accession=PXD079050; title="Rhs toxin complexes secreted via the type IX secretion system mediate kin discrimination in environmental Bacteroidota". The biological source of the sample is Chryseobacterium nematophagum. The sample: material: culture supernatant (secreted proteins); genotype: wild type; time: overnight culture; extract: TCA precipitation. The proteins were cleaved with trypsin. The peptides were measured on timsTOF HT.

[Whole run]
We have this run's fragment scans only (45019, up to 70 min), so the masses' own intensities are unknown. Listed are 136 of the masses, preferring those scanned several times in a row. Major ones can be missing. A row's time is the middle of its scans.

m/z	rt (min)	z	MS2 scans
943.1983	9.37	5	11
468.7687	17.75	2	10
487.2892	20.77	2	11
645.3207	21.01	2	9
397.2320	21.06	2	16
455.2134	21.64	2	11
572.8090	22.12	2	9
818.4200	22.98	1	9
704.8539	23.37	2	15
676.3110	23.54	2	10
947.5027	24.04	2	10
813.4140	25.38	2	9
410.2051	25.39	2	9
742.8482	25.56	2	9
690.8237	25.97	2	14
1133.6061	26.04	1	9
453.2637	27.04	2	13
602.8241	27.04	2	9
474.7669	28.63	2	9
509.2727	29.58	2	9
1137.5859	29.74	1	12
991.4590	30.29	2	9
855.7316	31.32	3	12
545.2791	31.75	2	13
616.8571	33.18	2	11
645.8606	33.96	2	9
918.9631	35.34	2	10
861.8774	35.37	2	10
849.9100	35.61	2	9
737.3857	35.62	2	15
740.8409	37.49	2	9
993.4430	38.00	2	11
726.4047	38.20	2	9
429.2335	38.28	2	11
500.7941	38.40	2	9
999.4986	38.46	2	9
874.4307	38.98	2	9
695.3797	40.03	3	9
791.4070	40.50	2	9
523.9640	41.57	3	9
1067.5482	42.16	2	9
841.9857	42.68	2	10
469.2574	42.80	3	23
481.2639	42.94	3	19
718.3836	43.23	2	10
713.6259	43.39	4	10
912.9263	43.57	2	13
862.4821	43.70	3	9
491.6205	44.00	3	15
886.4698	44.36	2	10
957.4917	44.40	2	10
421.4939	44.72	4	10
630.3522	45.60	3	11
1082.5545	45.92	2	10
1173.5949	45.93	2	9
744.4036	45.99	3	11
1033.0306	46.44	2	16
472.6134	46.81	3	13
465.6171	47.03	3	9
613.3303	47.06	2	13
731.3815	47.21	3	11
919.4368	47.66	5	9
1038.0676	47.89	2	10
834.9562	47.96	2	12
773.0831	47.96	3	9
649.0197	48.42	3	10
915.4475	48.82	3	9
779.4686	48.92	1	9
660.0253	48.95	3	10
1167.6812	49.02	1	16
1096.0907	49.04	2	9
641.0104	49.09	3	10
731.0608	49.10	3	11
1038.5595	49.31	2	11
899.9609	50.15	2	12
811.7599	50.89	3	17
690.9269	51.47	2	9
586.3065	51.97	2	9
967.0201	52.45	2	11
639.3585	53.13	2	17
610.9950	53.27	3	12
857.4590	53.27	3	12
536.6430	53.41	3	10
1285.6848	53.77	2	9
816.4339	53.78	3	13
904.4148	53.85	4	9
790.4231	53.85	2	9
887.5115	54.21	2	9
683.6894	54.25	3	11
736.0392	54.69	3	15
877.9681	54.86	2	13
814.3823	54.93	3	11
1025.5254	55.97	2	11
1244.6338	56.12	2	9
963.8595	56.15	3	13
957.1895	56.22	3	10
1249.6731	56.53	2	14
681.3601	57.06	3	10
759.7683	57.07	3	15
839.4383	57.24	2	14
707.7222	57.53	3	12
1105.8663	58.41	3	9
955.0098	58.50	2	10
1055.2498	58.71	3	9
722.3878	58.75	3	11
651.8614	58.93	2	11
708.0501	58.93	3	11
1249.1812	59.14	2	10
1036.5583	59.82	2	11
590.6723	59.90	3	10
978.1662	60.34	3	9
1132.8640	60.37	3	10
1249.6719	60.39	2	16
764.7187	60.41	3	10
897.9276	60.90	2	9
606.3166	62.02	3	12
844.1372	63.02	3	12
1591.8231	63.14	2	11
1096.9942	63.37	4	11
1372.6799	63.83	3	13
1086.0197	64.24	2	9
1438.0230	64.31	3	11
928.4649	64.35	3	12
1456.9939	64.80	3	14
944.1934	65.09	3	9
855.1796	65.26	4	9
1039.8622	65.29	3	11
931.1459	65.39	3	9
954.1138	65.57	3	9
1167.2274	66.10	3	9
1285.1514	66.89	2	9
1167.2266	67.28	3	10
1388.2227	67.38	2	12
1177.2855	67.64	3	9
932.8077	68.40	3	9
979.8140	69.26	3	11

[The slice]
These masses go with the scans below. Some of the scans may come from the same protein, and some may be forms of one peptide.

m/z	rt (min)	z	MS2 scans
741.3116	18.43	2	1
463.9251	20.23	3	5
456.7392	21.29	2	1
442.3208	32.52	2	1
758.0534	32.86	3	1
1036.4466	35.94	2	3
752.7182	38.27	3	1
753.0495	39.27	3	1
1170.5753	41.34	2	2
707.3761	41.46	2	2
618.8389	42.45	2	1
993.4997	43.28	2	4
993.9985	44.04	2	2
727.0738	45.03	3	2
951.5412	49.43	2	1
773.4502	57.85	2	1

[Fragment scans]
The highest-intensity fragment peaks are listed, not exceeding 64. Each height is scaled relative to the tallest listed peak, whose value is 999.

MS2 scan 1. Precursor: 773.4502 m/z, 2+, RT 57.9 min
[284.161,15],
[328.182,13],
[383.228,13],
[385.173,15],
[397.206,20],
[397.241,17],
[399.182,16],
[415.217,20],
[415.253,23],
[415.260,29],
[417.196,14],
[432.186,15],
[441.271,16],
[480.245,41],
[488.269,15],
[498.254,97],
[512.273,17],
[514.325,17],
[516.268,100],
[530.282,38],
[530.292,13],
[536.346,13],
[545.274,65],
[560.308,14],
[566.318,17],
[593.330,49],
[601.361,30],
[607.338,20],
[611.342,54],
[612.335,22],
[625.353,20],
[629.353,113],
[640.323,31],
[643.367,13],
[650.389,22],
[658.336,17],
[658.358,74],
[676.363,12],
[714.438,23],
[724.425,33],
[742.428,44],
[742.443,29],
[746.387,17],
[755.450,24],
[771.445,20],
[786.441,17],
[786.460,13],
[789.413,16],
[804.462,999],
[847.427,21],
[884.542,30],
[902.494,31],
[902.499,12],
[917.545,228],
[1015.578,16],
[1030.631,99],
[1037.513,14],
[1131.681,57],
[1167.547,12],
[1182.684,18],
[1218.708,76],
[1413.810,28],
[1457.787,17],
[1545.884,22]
Candidate: IDVSTLIPGNYILK - high
Source protein: T9SS C-terminal target domain-containing protein (D1632_01350, A0A3M7LEQ2)
Ions assigned: 536.35 = y4, 650.39 = y5, 804.46 = y7, 917.55 = y8, 1030.63 = y9, 1131.68 = y10, 1218.71 = y11, 328.18 = b3, 415.22 = b4, 516.27 = b5, 629.35 = b6, 742.43 = b7, 397.21 = b4-H2O, 498.25 = b5-H2O, 611.34 = b6-H2O, 724.43 = b7-H2O, 488.27 = a5, 714.44 = a7, 1545.88 = precursor, 415.25 = int STLI, 432.19 = int PGNY, 545.27 = int PGNYI, 658.36 = int PGNYIL
Looks chimeric with: IYNATGQVISSGIILNNSIDVK, charge 3, m/z 773.76; its peaks: 789.41 = y7, 847.43 = b8, 902.49 = y8, 1015.58 = y9

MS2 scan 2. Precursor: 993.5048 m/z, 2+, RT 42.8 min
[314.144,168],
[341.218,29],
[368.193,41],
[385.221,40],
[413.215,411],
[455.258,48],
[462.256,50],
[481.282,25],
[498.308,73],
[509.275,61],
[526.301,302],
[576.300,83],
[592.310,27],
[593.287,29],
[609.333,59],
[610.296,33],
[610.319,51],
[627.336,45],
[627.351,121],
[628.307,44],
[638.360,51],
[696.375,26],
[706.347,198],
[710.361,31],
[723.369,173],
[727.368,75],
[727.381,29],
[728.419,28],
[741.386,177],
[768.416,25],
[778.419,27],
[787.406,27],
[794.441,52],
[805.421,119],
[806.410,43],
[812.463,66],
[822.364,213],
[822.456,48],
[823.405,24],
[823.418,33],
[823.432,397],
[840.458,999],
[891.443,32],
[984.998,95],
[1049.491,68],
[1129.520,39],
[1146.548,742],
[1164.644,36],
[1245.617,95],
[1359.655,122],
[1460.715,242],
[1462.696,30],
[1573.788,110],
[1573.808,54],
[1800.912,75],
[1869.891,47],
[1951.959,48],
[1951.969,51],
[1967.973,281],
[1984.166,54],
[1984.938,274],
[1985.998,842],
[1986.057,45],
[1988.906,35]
Candidate: ANQVITNVPNIDMNSDLK - high
Source protein: RagB/SusD family nutrient uptake outer membrane protein (D1632_13010, A0A3M7L919)
Ions assigned: 462.26 = y4, 576.30 = y5, 822.36 = y7, 1049.49 = y9, 1146.55 = y10, 1245.62 = y11, 1359.66 = y12, 1460.72 = y13, 1573.79 = y14, 787.41 = y14++, 1800.91 = y16, 314.14 = b3, 413.22 = b4, 526.30 = b5, 627.35 = b6, 741.39 = b7, 840.46 = b8, 1164.64 = b11, 1129.52 = y10-NH3, 509.28 = b5-NH3, 609.33 = b6-H2O, 610.32 = b6-NH3, 723.37 = b7-H2O, 822.46 = b8-H2O, 823.43 = b8-NH3, 385.22 = a4, 812.46 = a8, 985.00 = precursor-NH3++, 1986.00 = precursor, 341.22 = int QVI, 455.26 = int NQVI

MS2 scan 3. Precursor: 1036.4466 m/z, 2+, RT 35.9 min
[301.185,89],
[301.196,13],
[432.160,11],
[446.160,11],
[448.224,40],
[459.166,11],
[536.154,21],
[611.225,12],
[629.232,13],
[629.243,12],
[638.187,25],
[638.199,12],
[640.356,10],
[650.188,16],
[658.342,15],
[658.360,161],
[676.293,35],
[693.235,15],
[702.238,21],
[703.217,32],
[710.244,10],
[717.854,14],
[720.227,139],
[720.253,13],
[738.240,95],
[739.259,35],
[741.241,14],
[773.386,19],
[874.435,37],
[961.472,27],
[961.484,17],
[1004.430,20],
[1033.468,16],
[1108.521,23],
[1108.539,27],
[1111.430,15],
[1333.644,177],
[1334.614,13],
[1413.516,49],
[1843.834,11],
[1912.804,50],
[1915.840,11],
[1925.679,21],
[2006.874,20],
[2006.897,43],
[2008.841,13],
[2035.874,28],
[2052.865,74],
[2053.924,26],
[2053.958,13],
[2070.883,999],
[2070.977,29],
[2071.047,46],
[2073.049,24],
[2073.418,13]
Candidate: unassigned
Several fragments fit a peptide of similar m/z: ASC(+57.02)GC(+57.02)TTPQFSTDPIM(+15.99)PGK, charge 2, m/z 1035.95; its peaks: 301.19 = y3, 448.22 = y4, 658.36 = y6, 773.39 = y7, 874.44 = y8, 961.47 = y9, 1108.54 = y10, 1333.64 = y12

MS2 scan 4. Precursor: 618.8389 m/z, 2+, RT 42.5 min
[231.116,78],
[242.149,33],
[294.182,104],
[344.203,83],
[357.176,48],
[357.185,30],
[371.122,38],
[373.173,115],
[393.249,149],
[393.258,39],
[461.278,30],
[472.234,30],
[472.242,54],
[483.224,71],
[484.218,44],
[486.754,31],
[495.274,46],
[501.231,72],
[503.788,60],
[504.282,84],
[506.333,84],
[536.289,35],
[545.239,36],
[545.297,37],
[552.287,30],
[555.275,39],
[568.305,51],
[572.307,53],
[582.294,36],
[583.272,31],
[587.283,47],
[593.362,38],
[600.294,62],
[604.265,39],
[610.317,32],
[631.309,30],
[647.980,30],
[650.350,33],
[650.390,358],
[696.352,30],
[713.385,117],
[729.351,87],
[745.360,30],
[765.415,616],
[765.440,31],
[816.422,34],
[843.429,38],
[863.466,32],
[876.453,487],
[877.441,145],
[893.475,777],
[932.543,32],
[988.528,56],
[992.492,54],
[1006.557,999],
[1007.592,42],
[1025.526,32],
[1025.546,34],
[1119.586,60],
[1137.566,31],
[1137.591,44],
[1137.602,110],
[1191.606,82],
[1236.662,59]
Candidate: VMLQDGSIVFK - high
Source protein: T9SS C-terminal target domain-containing protein (D1632_01350, A0A3M7LEQ2)
Ions assigned: 294.18 = y2, 393.25 = y3, 506.33 = y4, 593.36 = y5, 650.39 = y6, 765.42 = y7, 893.48 = y8, 1006.56 = y9, 503.79 = y9++, 1137.60 = y10, 231.12 = b2, 344.20 = b3, 587.28 = b5, 876.45 = y8-NH3, 495.27 = y9-NH3++, 1119.59 = y10-H2O, 610.32 = precursor-NH3++, 1236.66 = precursor, 242.15 = int LQ, 357.18 = int LQD, 373.17 = int DGSI

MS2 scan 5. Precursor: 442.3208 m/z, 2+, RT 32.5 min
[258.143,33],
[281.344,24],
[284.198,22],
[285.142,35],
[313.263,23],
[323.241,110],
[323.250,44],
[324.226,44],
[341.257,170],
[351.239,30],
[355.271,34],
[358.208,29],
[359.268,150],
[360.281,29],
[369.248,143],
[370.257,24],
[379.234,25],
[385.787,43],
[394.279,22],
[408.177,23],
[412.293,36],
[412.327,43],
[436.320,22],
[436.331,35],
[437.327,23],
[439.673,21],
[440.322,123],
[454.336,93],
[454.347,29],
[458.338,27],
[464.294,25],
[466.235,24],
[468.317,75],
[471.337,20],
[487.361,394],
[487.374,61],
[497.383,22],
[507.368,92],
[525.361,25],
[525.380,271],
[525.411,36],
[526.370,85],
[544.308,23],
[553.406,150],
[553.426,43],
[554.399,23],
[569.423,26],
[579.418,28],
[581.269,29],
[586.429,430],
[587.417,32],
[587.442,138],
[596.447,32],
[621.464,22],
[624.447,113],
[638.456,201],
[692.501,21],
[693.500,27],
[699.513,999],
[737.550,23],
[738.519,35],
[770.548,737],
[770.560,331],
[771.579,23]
Candidate: LAIVKLVK - high
Source protein: Large ribosomal subunit protein bL12 (rplL, A0A3M7L5P5)
Ions assigned: 359.27 = y3, 487.36 = y4, 586.43 = y5, 699.51 = y6, 770.55 = y7, 525.38 = b5, 638.46 = b6, 341.26 = y3-H2O, 507.37 = b5-H2O, 497.38 = a5, 284.20 = int AIV, 412.29 = int AIVK, 440.32 = int VKLV, 454.34 = int IVKL

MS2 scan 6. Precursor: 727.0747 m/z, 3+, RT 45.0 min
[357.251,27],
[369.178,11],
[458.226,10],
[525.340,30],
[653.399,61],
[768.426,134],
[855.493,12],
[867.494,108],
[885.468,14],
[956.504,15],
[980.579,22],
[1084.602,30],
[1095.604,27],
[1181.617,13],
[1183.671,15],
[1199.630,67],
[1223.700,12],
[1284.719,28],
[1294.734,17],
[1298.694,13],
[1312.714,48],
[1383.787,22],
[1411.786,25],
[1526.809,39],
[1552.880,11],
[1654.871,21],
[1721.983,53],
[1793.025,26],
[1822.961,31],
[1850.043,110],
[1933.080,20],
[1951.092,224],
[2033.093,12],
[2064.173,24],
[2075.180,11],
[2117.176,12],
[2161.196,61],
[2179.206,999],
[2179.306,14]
Candidate: DLTGAGLKEAKDIVDGAPAPIK - high
Source protein: Large ribosomal subunit protein bL12 (rplL, A0A3M7L5P5)
Ions assigned: 357.25 = y3, 525.34 = y5, 653.40 = y7, 768.43 = y8, 867.49 = y9, 980.58 = y10, 1095.60 = y11, 1223.70 = y12, 1294.73 = y13, 1721.98 = y17, 1793.03 = y18, 1850.04 = y19, 1951.09 = y20, 2064.17 = y21, 458.23 = b5, 885.47 = b9, 956.50 = b10, 1084.60 = b11, 1199.63 = b12, 1312.71 = b13, 1411.79 = b14, 1526.81 = b15, 1654.87 = b17, 1822.96 = b19, 2033.09 = b21, 1933.08 = y20-H2O, 369.18 = b4-H2O, 1181.62 = b12-H2O, 1284.72 = a13, 1383.79 = a14, 2179.21 = precursor

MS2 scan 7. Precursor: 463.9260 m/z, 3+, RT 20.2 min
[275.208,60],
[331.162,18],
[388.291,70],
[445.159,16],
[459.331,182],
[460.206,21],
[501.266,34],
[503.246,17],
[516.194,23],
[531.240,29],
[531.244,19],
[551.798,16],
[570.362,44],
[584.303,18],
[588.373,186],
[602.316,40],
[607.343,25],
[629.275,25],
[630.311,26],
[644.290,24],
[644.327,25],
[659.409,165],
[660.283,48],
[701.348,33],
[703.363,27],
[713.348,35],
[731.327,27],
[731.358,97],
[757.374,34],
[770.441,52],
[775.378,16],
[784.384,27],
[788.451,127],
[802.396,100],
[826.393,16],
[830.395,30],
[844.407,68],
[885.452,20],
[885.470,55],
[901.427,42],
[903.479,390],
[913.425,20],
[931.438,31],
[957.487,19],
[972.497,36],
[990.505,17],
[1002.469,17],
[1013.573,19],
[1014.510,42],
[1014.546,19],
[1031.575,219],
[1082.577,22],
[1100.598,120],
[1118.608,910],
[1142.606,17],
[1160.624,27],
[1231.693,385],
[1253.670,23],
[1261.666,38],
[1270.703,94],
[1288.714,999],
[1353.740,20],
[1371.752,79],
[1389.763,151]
Candidate: TGISKDEAEALKK - high
Source protein: Large ribosomal subunit protein bL12 (rplL, A0A3M7L5P5)
Ions assigned: 275.21 = y2, 388.29 = y3, 459.33 = y4, 588.37 = y5, 659.41 = y6, 788.45 = y7, 903.48 = y8, 1031.58 = y9, 1118.61 = y10, 1231.69 = y11, 1288.71 = y12, 602.32 = b6, 731.36 = b7, 802.40 = b8, 931.44 = b9, 1002.47 = b10, 570.36 = y5-H2O, 770.44 = y7-H2O, 885.47 = y8-H2O, 1013.57 = y9-H2O, 1014.55 = y9-NH3, 1100.60 = y10-H2O, 607.34 = y11-H2O++, 1270.70 = y12-H2O, 584.30 = b6-H2O, 713.35 = b7-H2O, 784.38 = b8-H2O, 913.43 = b9-H2O, 703.36 = a7, 1389.76 = precursor, 331.16 = int SKD, 445.16 = int DEAE, 460.21 = int SKDE

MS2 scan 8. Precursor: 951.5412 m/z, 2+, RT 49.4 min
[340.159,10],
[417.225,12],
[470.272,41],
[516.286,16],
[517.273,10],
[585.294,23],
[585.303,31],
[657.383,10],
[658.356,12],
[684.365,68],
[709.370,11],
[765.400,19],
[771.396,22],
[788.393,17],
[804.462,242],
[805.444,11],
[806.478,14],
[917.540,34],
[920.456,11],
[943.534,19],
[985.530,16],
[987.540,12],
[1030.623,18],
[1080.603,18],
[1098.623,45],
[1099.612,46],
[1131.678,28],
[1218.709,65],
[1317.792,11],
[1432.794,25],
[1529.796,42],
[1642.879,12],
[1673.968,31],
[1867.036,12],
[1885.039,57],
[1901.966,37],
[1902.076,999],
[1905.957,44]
Against scan 1, the neutral mass is about 356.18 Da heavier. Shared peaks include scan 1's y7, y8, y9, y10 and y11. Shifted by that mass: that scan's b3 to 684.37 (b6 here), b4 to 771.40 (b7 here), b6 to 985.53 (b9 here), b7 to 1098.62 (b10 here).
Candidate: NNKIDVSTLIPGNYILK - high
Source protein: T9SS C-terminal target domain-containing protein (D1632_01350, A0A3M7LEQ2)
Ions assigned: 804.46 = y7, 917.54 = y8, 1030.62 = y9, 1131.68 = y10, 1218.71 = y11, 1317.79 = y12, 1432.79 = y13, 1673.97 = y15, 470.27 = b4, 585.30 = b5, 684.37 = b6, 771.40 = b7, 985.53 = b9, 1098.62 = b10, 1529.80 = b14, 765.40 = b14++, 1642.88 = b15, 340.16 = b3-NH3, 1080.60 = b10-H2O, 1902.08 = precursor, 658.36 = int PGNYIL

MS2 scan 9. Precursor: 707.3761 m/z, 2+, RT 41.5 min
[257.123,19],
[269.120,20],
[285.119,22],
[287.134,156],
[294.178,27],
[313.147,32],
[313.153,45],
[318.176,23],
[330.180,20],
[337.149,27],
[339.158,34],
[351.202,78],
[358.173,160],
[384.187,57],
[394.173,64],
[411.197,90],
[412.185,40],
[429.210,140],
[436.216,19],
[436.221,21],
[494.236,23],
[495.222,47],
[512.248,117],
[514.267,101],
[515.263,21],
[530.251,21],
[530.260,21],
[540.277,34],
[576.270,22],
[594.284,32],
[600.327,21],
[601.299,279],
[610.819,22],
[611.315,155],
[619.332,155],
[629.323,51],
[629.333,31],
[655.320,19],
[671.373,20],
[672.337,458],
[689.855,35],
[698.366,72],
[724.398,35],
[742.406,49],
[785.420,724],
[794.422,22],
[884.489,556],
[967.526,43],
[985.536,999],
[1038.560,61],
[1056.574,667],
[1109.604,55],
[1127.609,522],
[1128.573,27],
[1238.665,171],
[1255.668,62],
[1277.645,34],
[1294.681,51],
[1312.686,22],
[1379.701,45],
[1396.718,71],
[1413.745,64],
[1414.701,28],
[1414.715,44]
Candidate: TGQAATVLASYGFK - high
Source protein: RagB/SusD family nutrient uptake outer membrane protein (D1632_13010, A0A3M7L919)
Ions assigned: 294.18 = y2, 351.20 = y3, 514.27 = y4, 601.30 = y5, 672.34 = y6, 785.42 = y7, 884.49 = y8, 985.54 = y9, 1056.57 = y10, 1127.61 = y11, 1255.67 = y12, 1312.69 = y13, 287.13 = b3, 358.17 = b4, 429.21 = b5, 530.26 = b6, 629.32 = b7, 742.41 = b8, 967.53 = y9-H2O, 1038.56 = y10-H2O, 1109.60 = y11-H2O, 619.33 = y12-H2O++, 1294.68 = y13-H2O, 411.20 = b5-H2O, 412.19 = b5-NH3, 512.25 = b6-H2O, 611.32 = b7-H2O, 724.40 = b8-H2O, 330.18 = a4, 698.37 = precursor-H2O++, 1413.75 = precursor, 257.12 = int GQA

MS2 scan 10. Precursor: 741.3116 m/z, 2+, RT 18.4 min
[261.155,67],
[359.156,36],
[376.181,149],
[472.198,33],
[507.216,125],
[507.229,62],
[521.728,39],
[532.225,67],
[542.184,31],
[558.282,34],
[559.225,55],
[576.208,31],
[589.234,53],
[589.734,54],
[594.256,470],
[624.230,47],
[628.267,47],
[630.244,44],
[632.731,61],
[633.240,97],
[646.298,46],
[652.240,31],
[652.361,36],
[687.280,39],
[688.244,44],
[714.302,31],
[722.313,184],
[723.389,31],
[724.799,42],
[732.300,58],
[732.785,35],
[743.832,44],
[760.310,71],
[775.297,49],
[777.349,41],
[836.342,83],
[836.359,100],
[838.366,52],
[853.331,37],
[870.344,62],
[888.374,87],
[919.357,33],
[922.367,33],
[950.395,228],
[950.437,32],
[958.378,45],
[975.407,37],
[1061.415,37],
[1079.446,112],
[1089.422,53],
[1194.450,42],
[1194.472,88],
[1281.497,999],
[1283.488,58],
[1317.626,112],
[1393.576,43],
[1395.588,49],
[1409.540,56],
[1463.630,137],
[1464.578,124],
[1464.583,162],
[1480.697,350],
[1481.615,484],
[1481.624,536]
Candidate: SISDENNQSMDNK - high
Source protein: T9SS C-terminal target domain-containing protein (D1632_01350, A0A3M7LEQ2)
Ions assigned: 261.16 = y2, 376.18 = y3, 507.23 = y4, 594.26 = y5, 722.31 = y6, 836.36 = y7, 950.40 = y8, 1079.45 = y9, 1194.47 = y10, 1281.50 = y11, 532.23 = b5, 760.31 = b7, 888.37 = b8, 975.41 = b9, 359.16 = y3-NH3, 1061.42 = y9-H2O, 589.23 = y10-NH3++, 632.73 = y11-NH3++, 628.27 = b6-H2O, 870.34 = b8-H2O, 958.38 = b9-NH3, 1089.42 = b10-NH3, 732.30 = precursor-H2O++, 732.79 = precursor-NH3++, 1481.62 = precursor, 589.73 = y10-NH3++ 13C

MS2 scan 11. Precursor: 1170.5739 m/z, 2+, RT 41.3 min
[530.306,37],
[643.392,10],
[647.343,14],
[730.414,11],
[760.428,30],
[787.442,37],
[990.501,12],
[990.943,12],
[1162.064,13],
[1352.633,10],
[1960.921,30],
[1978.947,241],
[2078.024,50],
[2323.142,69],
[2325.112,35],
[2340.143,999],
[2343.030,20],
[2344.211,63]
Candidate: VYVPTSLNNNAC(+57.02)GYGSIQNIR - fairly high
Source protein: RagB/SusD family nutrient uptake outer membrane protein (D1632_13010, A0A3M7L919)
Ions assigned: 530.31 = y4, 643.39 = y5, 730.41 = y6, 787.44 = y7, 1352.63 = y12, 1978.95 = y18, 2078.02 = y19, 647.34 = b6, 760.43 = b7, 990.50 = y9-NH3, 1960.92 = y18-H2O, 1162.06 = precursor-NH3++, 2340.14 = precursor

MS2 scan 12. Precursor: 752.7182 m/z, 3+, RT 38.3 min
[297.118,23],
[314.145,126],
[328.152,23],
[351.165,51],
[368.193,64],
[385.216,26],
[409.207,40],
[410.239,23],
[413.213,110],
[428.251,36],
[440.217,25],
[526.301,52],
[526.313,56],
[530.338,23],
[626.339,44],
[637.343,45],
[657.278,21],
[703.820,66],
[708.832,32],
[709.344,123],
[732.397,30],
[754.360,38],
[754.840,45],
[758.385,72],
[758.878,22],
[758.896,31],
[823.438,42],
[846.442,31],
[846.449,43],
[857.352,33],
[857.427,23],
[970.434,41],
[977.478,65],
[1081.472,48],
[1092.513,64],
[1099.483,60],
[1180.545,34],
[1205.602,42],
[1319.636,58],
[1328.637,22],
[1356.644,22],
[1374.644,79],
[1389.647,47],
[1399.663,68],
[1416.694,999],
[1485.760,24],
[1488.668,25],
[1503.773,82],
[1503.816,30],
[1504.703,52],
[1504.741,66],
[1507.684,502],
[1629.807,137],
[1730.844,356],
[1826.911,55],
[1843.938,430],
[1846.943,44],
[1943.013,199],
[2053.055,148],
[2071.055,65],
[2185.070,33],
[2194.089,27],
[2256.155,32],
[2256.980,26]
Relative to scan 2, this peptide measures about 270.14 Da heavier. The peaks in common include scan 2's b3, b4 and b5. Shifted by that mass: scan 2's y4 to 732.40 (y6 here), y5 to 846.44 (y7 here), y7 to 1092.51 (y9 here), y9 to 1319.64 (y11 here), y10 to 1416.69 (y12 here).
Candidate: ANQVITNVPNIDMNSDLKNR - high
Source protein: RagB/SusD family nutrient uptake outer membrane protein (D1632_13010, A0A3M7L919)
Ions assigned: 530.34 = y4, 732.40 = y6, 846.44 = y7, 977.48 = y8, 1092.51 = y9, 1205.60 = y10, 1319.64 = y11, 1416.69 = y12, 758.39 = y13++, 1629.81 = y14, 1730.84 = y15, 1843.94 = y16, 1943.01 = y17, 2071.06 = y18, 2185.07 = y19, 314.15 = b3, 413.21 = b4, 526.30 = b5, 1399.66 = y12-NH3, 857.43 = y15-NH3++, 1826.91 = y16-NH3, 2053.06 = y18-H2O, 297.12 = b3-NH3, 823.44 = b8-NH3, 385.22 = a4, 428.25 = int VITN, 440.22 = int PNID

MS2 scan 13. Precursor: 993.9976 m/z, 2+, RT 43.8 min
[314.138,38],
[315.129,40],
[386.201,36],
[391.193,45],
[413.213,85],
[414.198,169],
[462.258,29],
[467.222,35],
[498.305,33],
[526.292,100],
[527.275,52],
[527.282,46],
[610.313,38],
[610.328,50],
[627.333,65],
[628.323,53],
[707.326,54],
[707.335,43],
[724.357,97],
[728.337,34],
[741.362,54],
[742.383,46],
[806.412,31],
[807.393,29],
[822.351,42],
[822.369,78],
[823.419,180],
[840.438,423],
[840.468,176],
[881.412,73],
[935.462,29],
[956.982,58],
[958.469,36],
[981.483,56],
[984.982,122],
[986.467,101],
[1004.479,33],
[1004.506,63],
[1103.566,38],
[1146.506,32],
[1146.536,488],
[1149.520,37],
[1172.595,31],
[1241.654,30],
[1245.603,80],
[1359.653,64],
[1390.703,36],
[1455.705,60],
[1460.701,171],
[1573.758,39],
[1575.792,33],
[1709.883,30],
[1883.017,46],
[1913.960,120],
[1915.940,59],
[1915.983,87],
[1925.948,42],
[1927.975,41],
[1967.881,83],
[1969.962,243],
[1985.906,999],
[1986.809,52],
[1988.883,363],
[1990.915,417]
Compared with scan 2, this peptide measures about 0.99 Da heavier. The peaks in common include scan 2's y4, y7, y10, y11, y12, y13 and y14. Shifted by that mass: that scan's b3 to 315.13, b4 to 414.20, b5 to 527.28, b6 to 628.32, b7 to 742.38.
Candidate: ANQ(+0.98)VITNVPNIDMNSDLK - low or AN(+0.98)QVITNVPNIDMNSDLK - low
Source protein: RagB/SusD family nutrient uptake outer membrane protein (D1632_13010, A0A3M7L919)
Ions assigned for the first candidate: 462.26 = y4, 707.34 = y6, 822.37 = y7, 935.46 = y8, 1146.54 = y10, 1245.60 = y11, 1359.65 = y12, 1460.70 = y13, 1573.76 = y14, 1915.94 = y17, 958.47 = y17++, 315.13 = b3, 414.20 = b4, 527.28 = b5, 628.32 = b6, 742.38 = b7, 610.31 = b6-H2O, 724.36 = b7-H2O, 823.42 = b8-H2O, 386.20 = a4, 984.98 = precursor-H2O++

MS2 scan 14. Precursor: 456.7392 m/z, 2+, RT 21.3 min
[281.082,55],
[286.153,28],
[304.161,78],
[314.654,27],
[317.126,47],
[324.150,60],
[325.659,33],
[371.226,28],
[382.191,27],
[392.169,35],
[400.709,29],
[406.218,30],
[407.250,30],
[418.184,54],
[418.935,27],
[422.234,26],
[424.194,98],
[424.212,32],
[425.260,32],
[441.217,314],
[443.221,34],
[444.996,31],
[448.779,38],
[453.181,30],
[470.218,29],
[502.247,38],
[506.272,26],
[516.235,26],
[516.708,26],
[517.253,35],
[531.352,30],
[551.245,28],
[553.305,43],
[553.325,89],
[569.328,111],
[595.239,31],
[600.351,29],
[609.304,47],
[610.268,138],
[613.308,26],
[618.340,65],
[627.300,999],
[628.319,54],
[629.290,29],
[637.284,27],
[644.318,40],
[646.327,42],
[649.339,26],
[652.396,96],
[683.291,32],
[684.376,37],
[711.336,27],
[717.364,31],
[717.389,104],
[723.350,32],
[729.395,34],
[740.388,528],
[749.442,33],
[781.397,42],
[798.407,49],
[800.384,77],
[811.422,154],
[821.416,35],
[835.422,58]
Candidate: TAIWHER - high
Source protein: RagB/SusD family nutrient uptake outer membrane protein (D1632_13010, A0A3M7L919)
Ions assigned: 304.16 = y2, 441.22 = y3, 627.30 = y4, 740.39 = y5, 811.42 = y6, 406.22 = y6++, 609.30 = b5, 286.15 = y2-H2O, 424.19 = y3-NH3, 610.27 = y4-NH3, 723.35 = y5-NH3

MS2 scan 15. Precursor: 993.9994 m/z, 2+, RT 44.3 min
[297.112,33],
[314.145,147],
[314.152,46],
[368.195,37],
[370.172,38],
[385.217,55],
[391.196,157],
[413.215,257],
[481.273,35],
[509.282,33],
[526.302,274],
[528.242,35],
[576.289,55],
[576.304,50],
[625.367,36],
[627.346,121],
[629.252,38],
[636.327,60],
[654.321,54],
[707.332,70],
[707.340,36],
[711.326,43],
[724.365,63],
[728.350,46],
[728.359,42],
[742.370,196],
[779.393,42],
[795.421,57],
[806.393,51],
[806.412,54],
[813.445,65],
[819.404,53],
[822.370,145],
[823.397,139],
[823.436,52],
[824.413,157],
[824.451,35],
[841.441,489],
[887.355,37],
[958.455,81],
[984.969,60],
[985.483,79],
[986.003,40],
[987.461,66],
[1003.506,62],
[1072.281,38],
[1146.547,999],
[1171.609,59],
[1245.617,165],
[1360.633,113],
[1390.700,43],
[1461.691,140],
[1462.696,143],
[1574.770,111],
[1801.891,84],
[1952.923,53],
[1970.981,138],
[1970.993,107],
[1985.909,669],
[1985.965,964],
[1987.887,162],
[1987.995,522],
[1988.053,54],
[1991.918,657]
Relative to scan 2, this peptide measures about 0.99 Da heavier. Shared peaks include scan 2's b3, b4, b5, b6, y5, y7, y10 and y11. Moved by the same mass: scan 2's b7 to 742.37, b8 to 841.44, y12 to 1360.63, y13 to 1461.69, y14 to 1574.77.
Candidate: ANQVITN(+0.98)VPNIDMNSDLK - high
Source protein: RagB/SusD family nutrient uptake outer membrane protein (D1632_13010, A0A3M7L919)
Ions assigned: 576.30 = y5, 707.34 = y6, 822.37 = y7, 1146.55 = y10, 1245.62 = y11, 1360.63 = y12, 1461.69 = y13, 1574.77 = y14, 1801.89 = y16, 314.15 = b3, 413.22 = b4, 526.30 = b5, 627.35 = b6, 742.37 = b7, 841.44 = b8, 724.37 = b7-H2O, 823.44 = b8-H2O, 824.41 = b8-NH3, 385.22 = a4, 813.45 = a8, 985.48 = precursor-NH3++, 1462.70 = y13 13C

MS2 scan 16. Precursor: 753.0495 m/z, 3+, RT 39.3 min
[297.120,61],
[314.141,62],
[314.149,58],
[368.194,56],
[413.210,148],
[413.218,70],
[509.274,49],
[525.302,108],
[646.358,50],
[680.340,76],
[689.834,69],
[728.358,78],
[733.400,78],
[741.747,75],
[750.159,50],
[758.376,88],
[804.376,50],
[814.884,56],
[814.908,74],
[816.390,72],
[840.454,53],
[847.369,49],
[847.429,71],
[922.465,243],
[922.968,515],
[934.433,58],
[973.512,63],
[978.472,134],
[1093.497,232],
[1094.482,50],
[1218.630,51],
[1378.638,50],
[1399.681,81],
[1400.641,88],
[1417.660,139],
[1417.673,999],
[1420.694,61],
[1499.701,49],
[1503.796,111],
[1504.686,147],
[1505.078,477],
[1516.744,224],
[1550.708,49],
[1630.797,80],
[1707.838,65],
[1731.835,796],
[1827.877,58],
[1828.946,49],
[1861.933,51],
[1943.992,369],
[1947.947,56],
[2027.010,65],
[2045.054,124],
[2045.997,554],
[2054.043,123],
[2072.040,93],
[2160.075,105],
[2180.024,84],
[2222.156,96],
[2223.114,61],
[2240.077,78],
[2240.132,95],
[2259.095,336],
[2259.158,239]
Against scan 12, this peptide measures about 0.99 Da heavier. Recurring here: scan 12's b3 and b4. Moved by the same mass: that scan's y7 to 847.43, y8 to 978.47, y9 to 1093.50, y12 to 1417.67, y14 to 1630.80.
Candidate: ANQVITNVPNIDMNSDLKN(+0.98)R - fairly high or ANQVITNVPNIDMN(+0.98)SDLKNR - very low
Source protein: RagB/SusD family nutrient uptake outer membrane protein (D1632_13010, A0A3M7L919)
Ions assigned for the first candidate: 646.36 = y5, 847.43 = y7, 978.47 = y8, 1093.50 = y9, 1417.67 = y12, 1516.74 = y13, 1630.80 = y14, 1731.84 = y15, 922.97 = y16++, 1943.99 = y17, 2072.04 = y18, 314.15 = b3, 413.21 = b4, 840.45 = b8, 1399.68 = y12-H2O, 1400.64 = y12-NH3, 1499.70 = y13-NH3, 1827.88 = y16-NH3, 2054.04 = y18-H2O, 297.12 = b3-NH3, 509.27 = b5-NH3

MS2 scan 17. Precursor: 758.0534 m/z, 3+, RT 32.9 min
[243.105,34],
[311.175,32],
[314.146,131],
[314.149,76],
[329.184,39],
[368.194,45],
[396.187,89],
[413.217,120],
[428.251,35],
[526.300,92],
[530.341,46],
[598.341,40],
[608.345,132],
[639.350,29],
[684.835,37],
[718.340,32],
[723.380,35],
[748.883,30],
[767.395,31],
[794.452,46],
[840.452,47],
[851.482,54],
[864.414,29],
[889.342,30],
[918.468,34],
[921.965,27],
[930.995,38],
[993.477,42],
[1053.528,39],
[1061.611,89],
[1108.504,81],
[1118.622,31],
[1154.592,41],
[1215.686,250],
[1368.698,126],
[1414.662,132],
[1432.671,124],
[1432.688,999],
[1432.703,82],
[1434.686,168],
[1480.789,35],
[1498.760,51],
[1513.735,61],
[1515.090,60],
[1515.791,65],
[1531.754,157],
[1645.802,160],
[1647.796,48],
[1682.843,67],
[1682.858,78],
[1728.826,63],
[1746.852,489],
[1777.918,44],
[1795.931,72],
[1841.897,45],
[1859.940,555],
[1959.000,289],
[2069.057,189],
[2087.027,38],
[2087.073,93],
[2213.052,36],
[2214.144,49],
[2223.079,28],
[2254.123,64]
Against scan 12, the neutral mass is about 16.01 Da heavier. Shared peaks include scan 12's b3, b4, b5 and y4. Shifted by that mass: that scan's y8 to 993.48, y9 to 1108.50, y12 to 1432.69, y14 to 1645.80, y15 to 1746.85.
Candidate: ANQVITNVPNIDM(+15.99)NSDLKNR - high
Source protein: RagB/SusD family nutrient uptake outer membrane protein (D1632_13010, A0A3M7L919)
Ions assigned: 530.34 = y4, 993.48 = y8, 1108.50 = y9, 1432.69 = y12, 1531.75 = y13, 1645.80 = y14, 1746.85 = y15, 1859.94 = y16, 1959.00 = y17, 2087.07 = y18, 314.15 = b3, 413.22 = b4, 526.30 = b5, 840.45 = b8, 1368.70 = y12-CH4SO, 1414.66 = y12-H2O, 1513.74 = y13-H2O, 1682.84 = y15-CH4SO, 1728.83 = y15-H2O, 1795.93 = y16-CH4SO, 921.97 = y16-NH3++, 2069.06 = y18-H2O, 396.19 = b4-NH3, 723.38 = b7-H2O, 329.18 = int ITN, 428.25 = int VITN

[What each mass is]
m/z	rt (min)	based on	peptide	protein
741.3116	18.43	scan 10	SISDENNQSMDNK	T9SS C-terminal target domain-containing protein (A0A3M7LEQ2)
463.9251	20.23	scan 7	TGISKDEAEALKK	rplL
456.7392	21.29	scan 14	TAIWHER	RagB/SusD family nutrient uptake outer membrane protein (A0A3M7L919)
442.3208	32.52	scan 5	LAIVKLVK	rplL
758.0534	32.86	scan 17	ANQVITNVPNIDM(+15.99)NSDLKNR	RagB/SusD family nutrient uptake outer membrane protein (A0A3M7L919)
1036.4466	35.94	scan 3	unassigned	-
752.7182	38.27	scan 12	ANQVITNVPNIDMNSDLKNR	RagB/SusD family nutrient uptake outer membrane protein (A0A3M7L919)
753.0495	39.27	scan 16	ANQVITNVPNIDMNSDLKN(+0.98)R (site uncertain)	RagB/SusD family nutrient uptake outer membrane protein (A0A3M7L919)
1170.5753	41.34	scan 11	VYVPTSLNNNAC(+57.02)GYGSIQNIR	RagB/SusD family nutrient uptake outer membrane protein (A0A3M7L919)
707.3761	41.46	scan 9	TGQAATVLASYGFK	RagB/SusD family nutrient uptake outer membrane protein (A0A3M7L919)
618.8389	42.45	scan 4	VMLQDGSIVFK	T9SS C-terminal target domain-containing protein (A0A3M7LEQ2)
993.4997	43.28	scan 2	ANQVITNVPNIDMNSDLK	RagB/SusD family nutrient uptake outer membrane protein (A0A3M7L919)
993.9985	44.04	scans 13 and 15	ANQVITN(+0.98)VPNIDMNSDLK	RagB/SusD family nutrient uptake outer membrane protein (A0A3M7L919)
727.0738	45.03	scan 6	DLTGAGLKEAKDIVDGAPAPIK	rplL
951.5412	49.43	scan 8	NNKIDVSTLIPGNYILK	T9SS C-terminal target domain-containing protein (A0A3M7LEQ2)
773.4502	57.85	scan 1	IDVSTLIPGNYILK	T9SS C-terminal target domain-containing protein (A0A3M7LEQ2)

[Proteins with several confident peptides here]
- Scans 1, 4, 8 and 10: 4 peptides of T9SS C-terminal target domain-containing protein (D1632_01350, A0A3M7LEQ2). These scans cover residues 229-241 and 284-311 of its 316 residues.
- Scans 2, 9, 11, 12, 13, 14, 15, 16 and 17: 5 peptides of RagB/SusD family nutrient uptake outer membrane protein (D1632_13010, A0A3M7L919). These scans cover residues 114-133, 338-358, 408-414 and 431-444 of its 471 residues.
- Scans 5, 6 and 7: 3 peptides of Large ribosomal subunit protein bL12 (rplL, A0A3M7L5P5). These scans cover residues 68-110 of its 122 residues.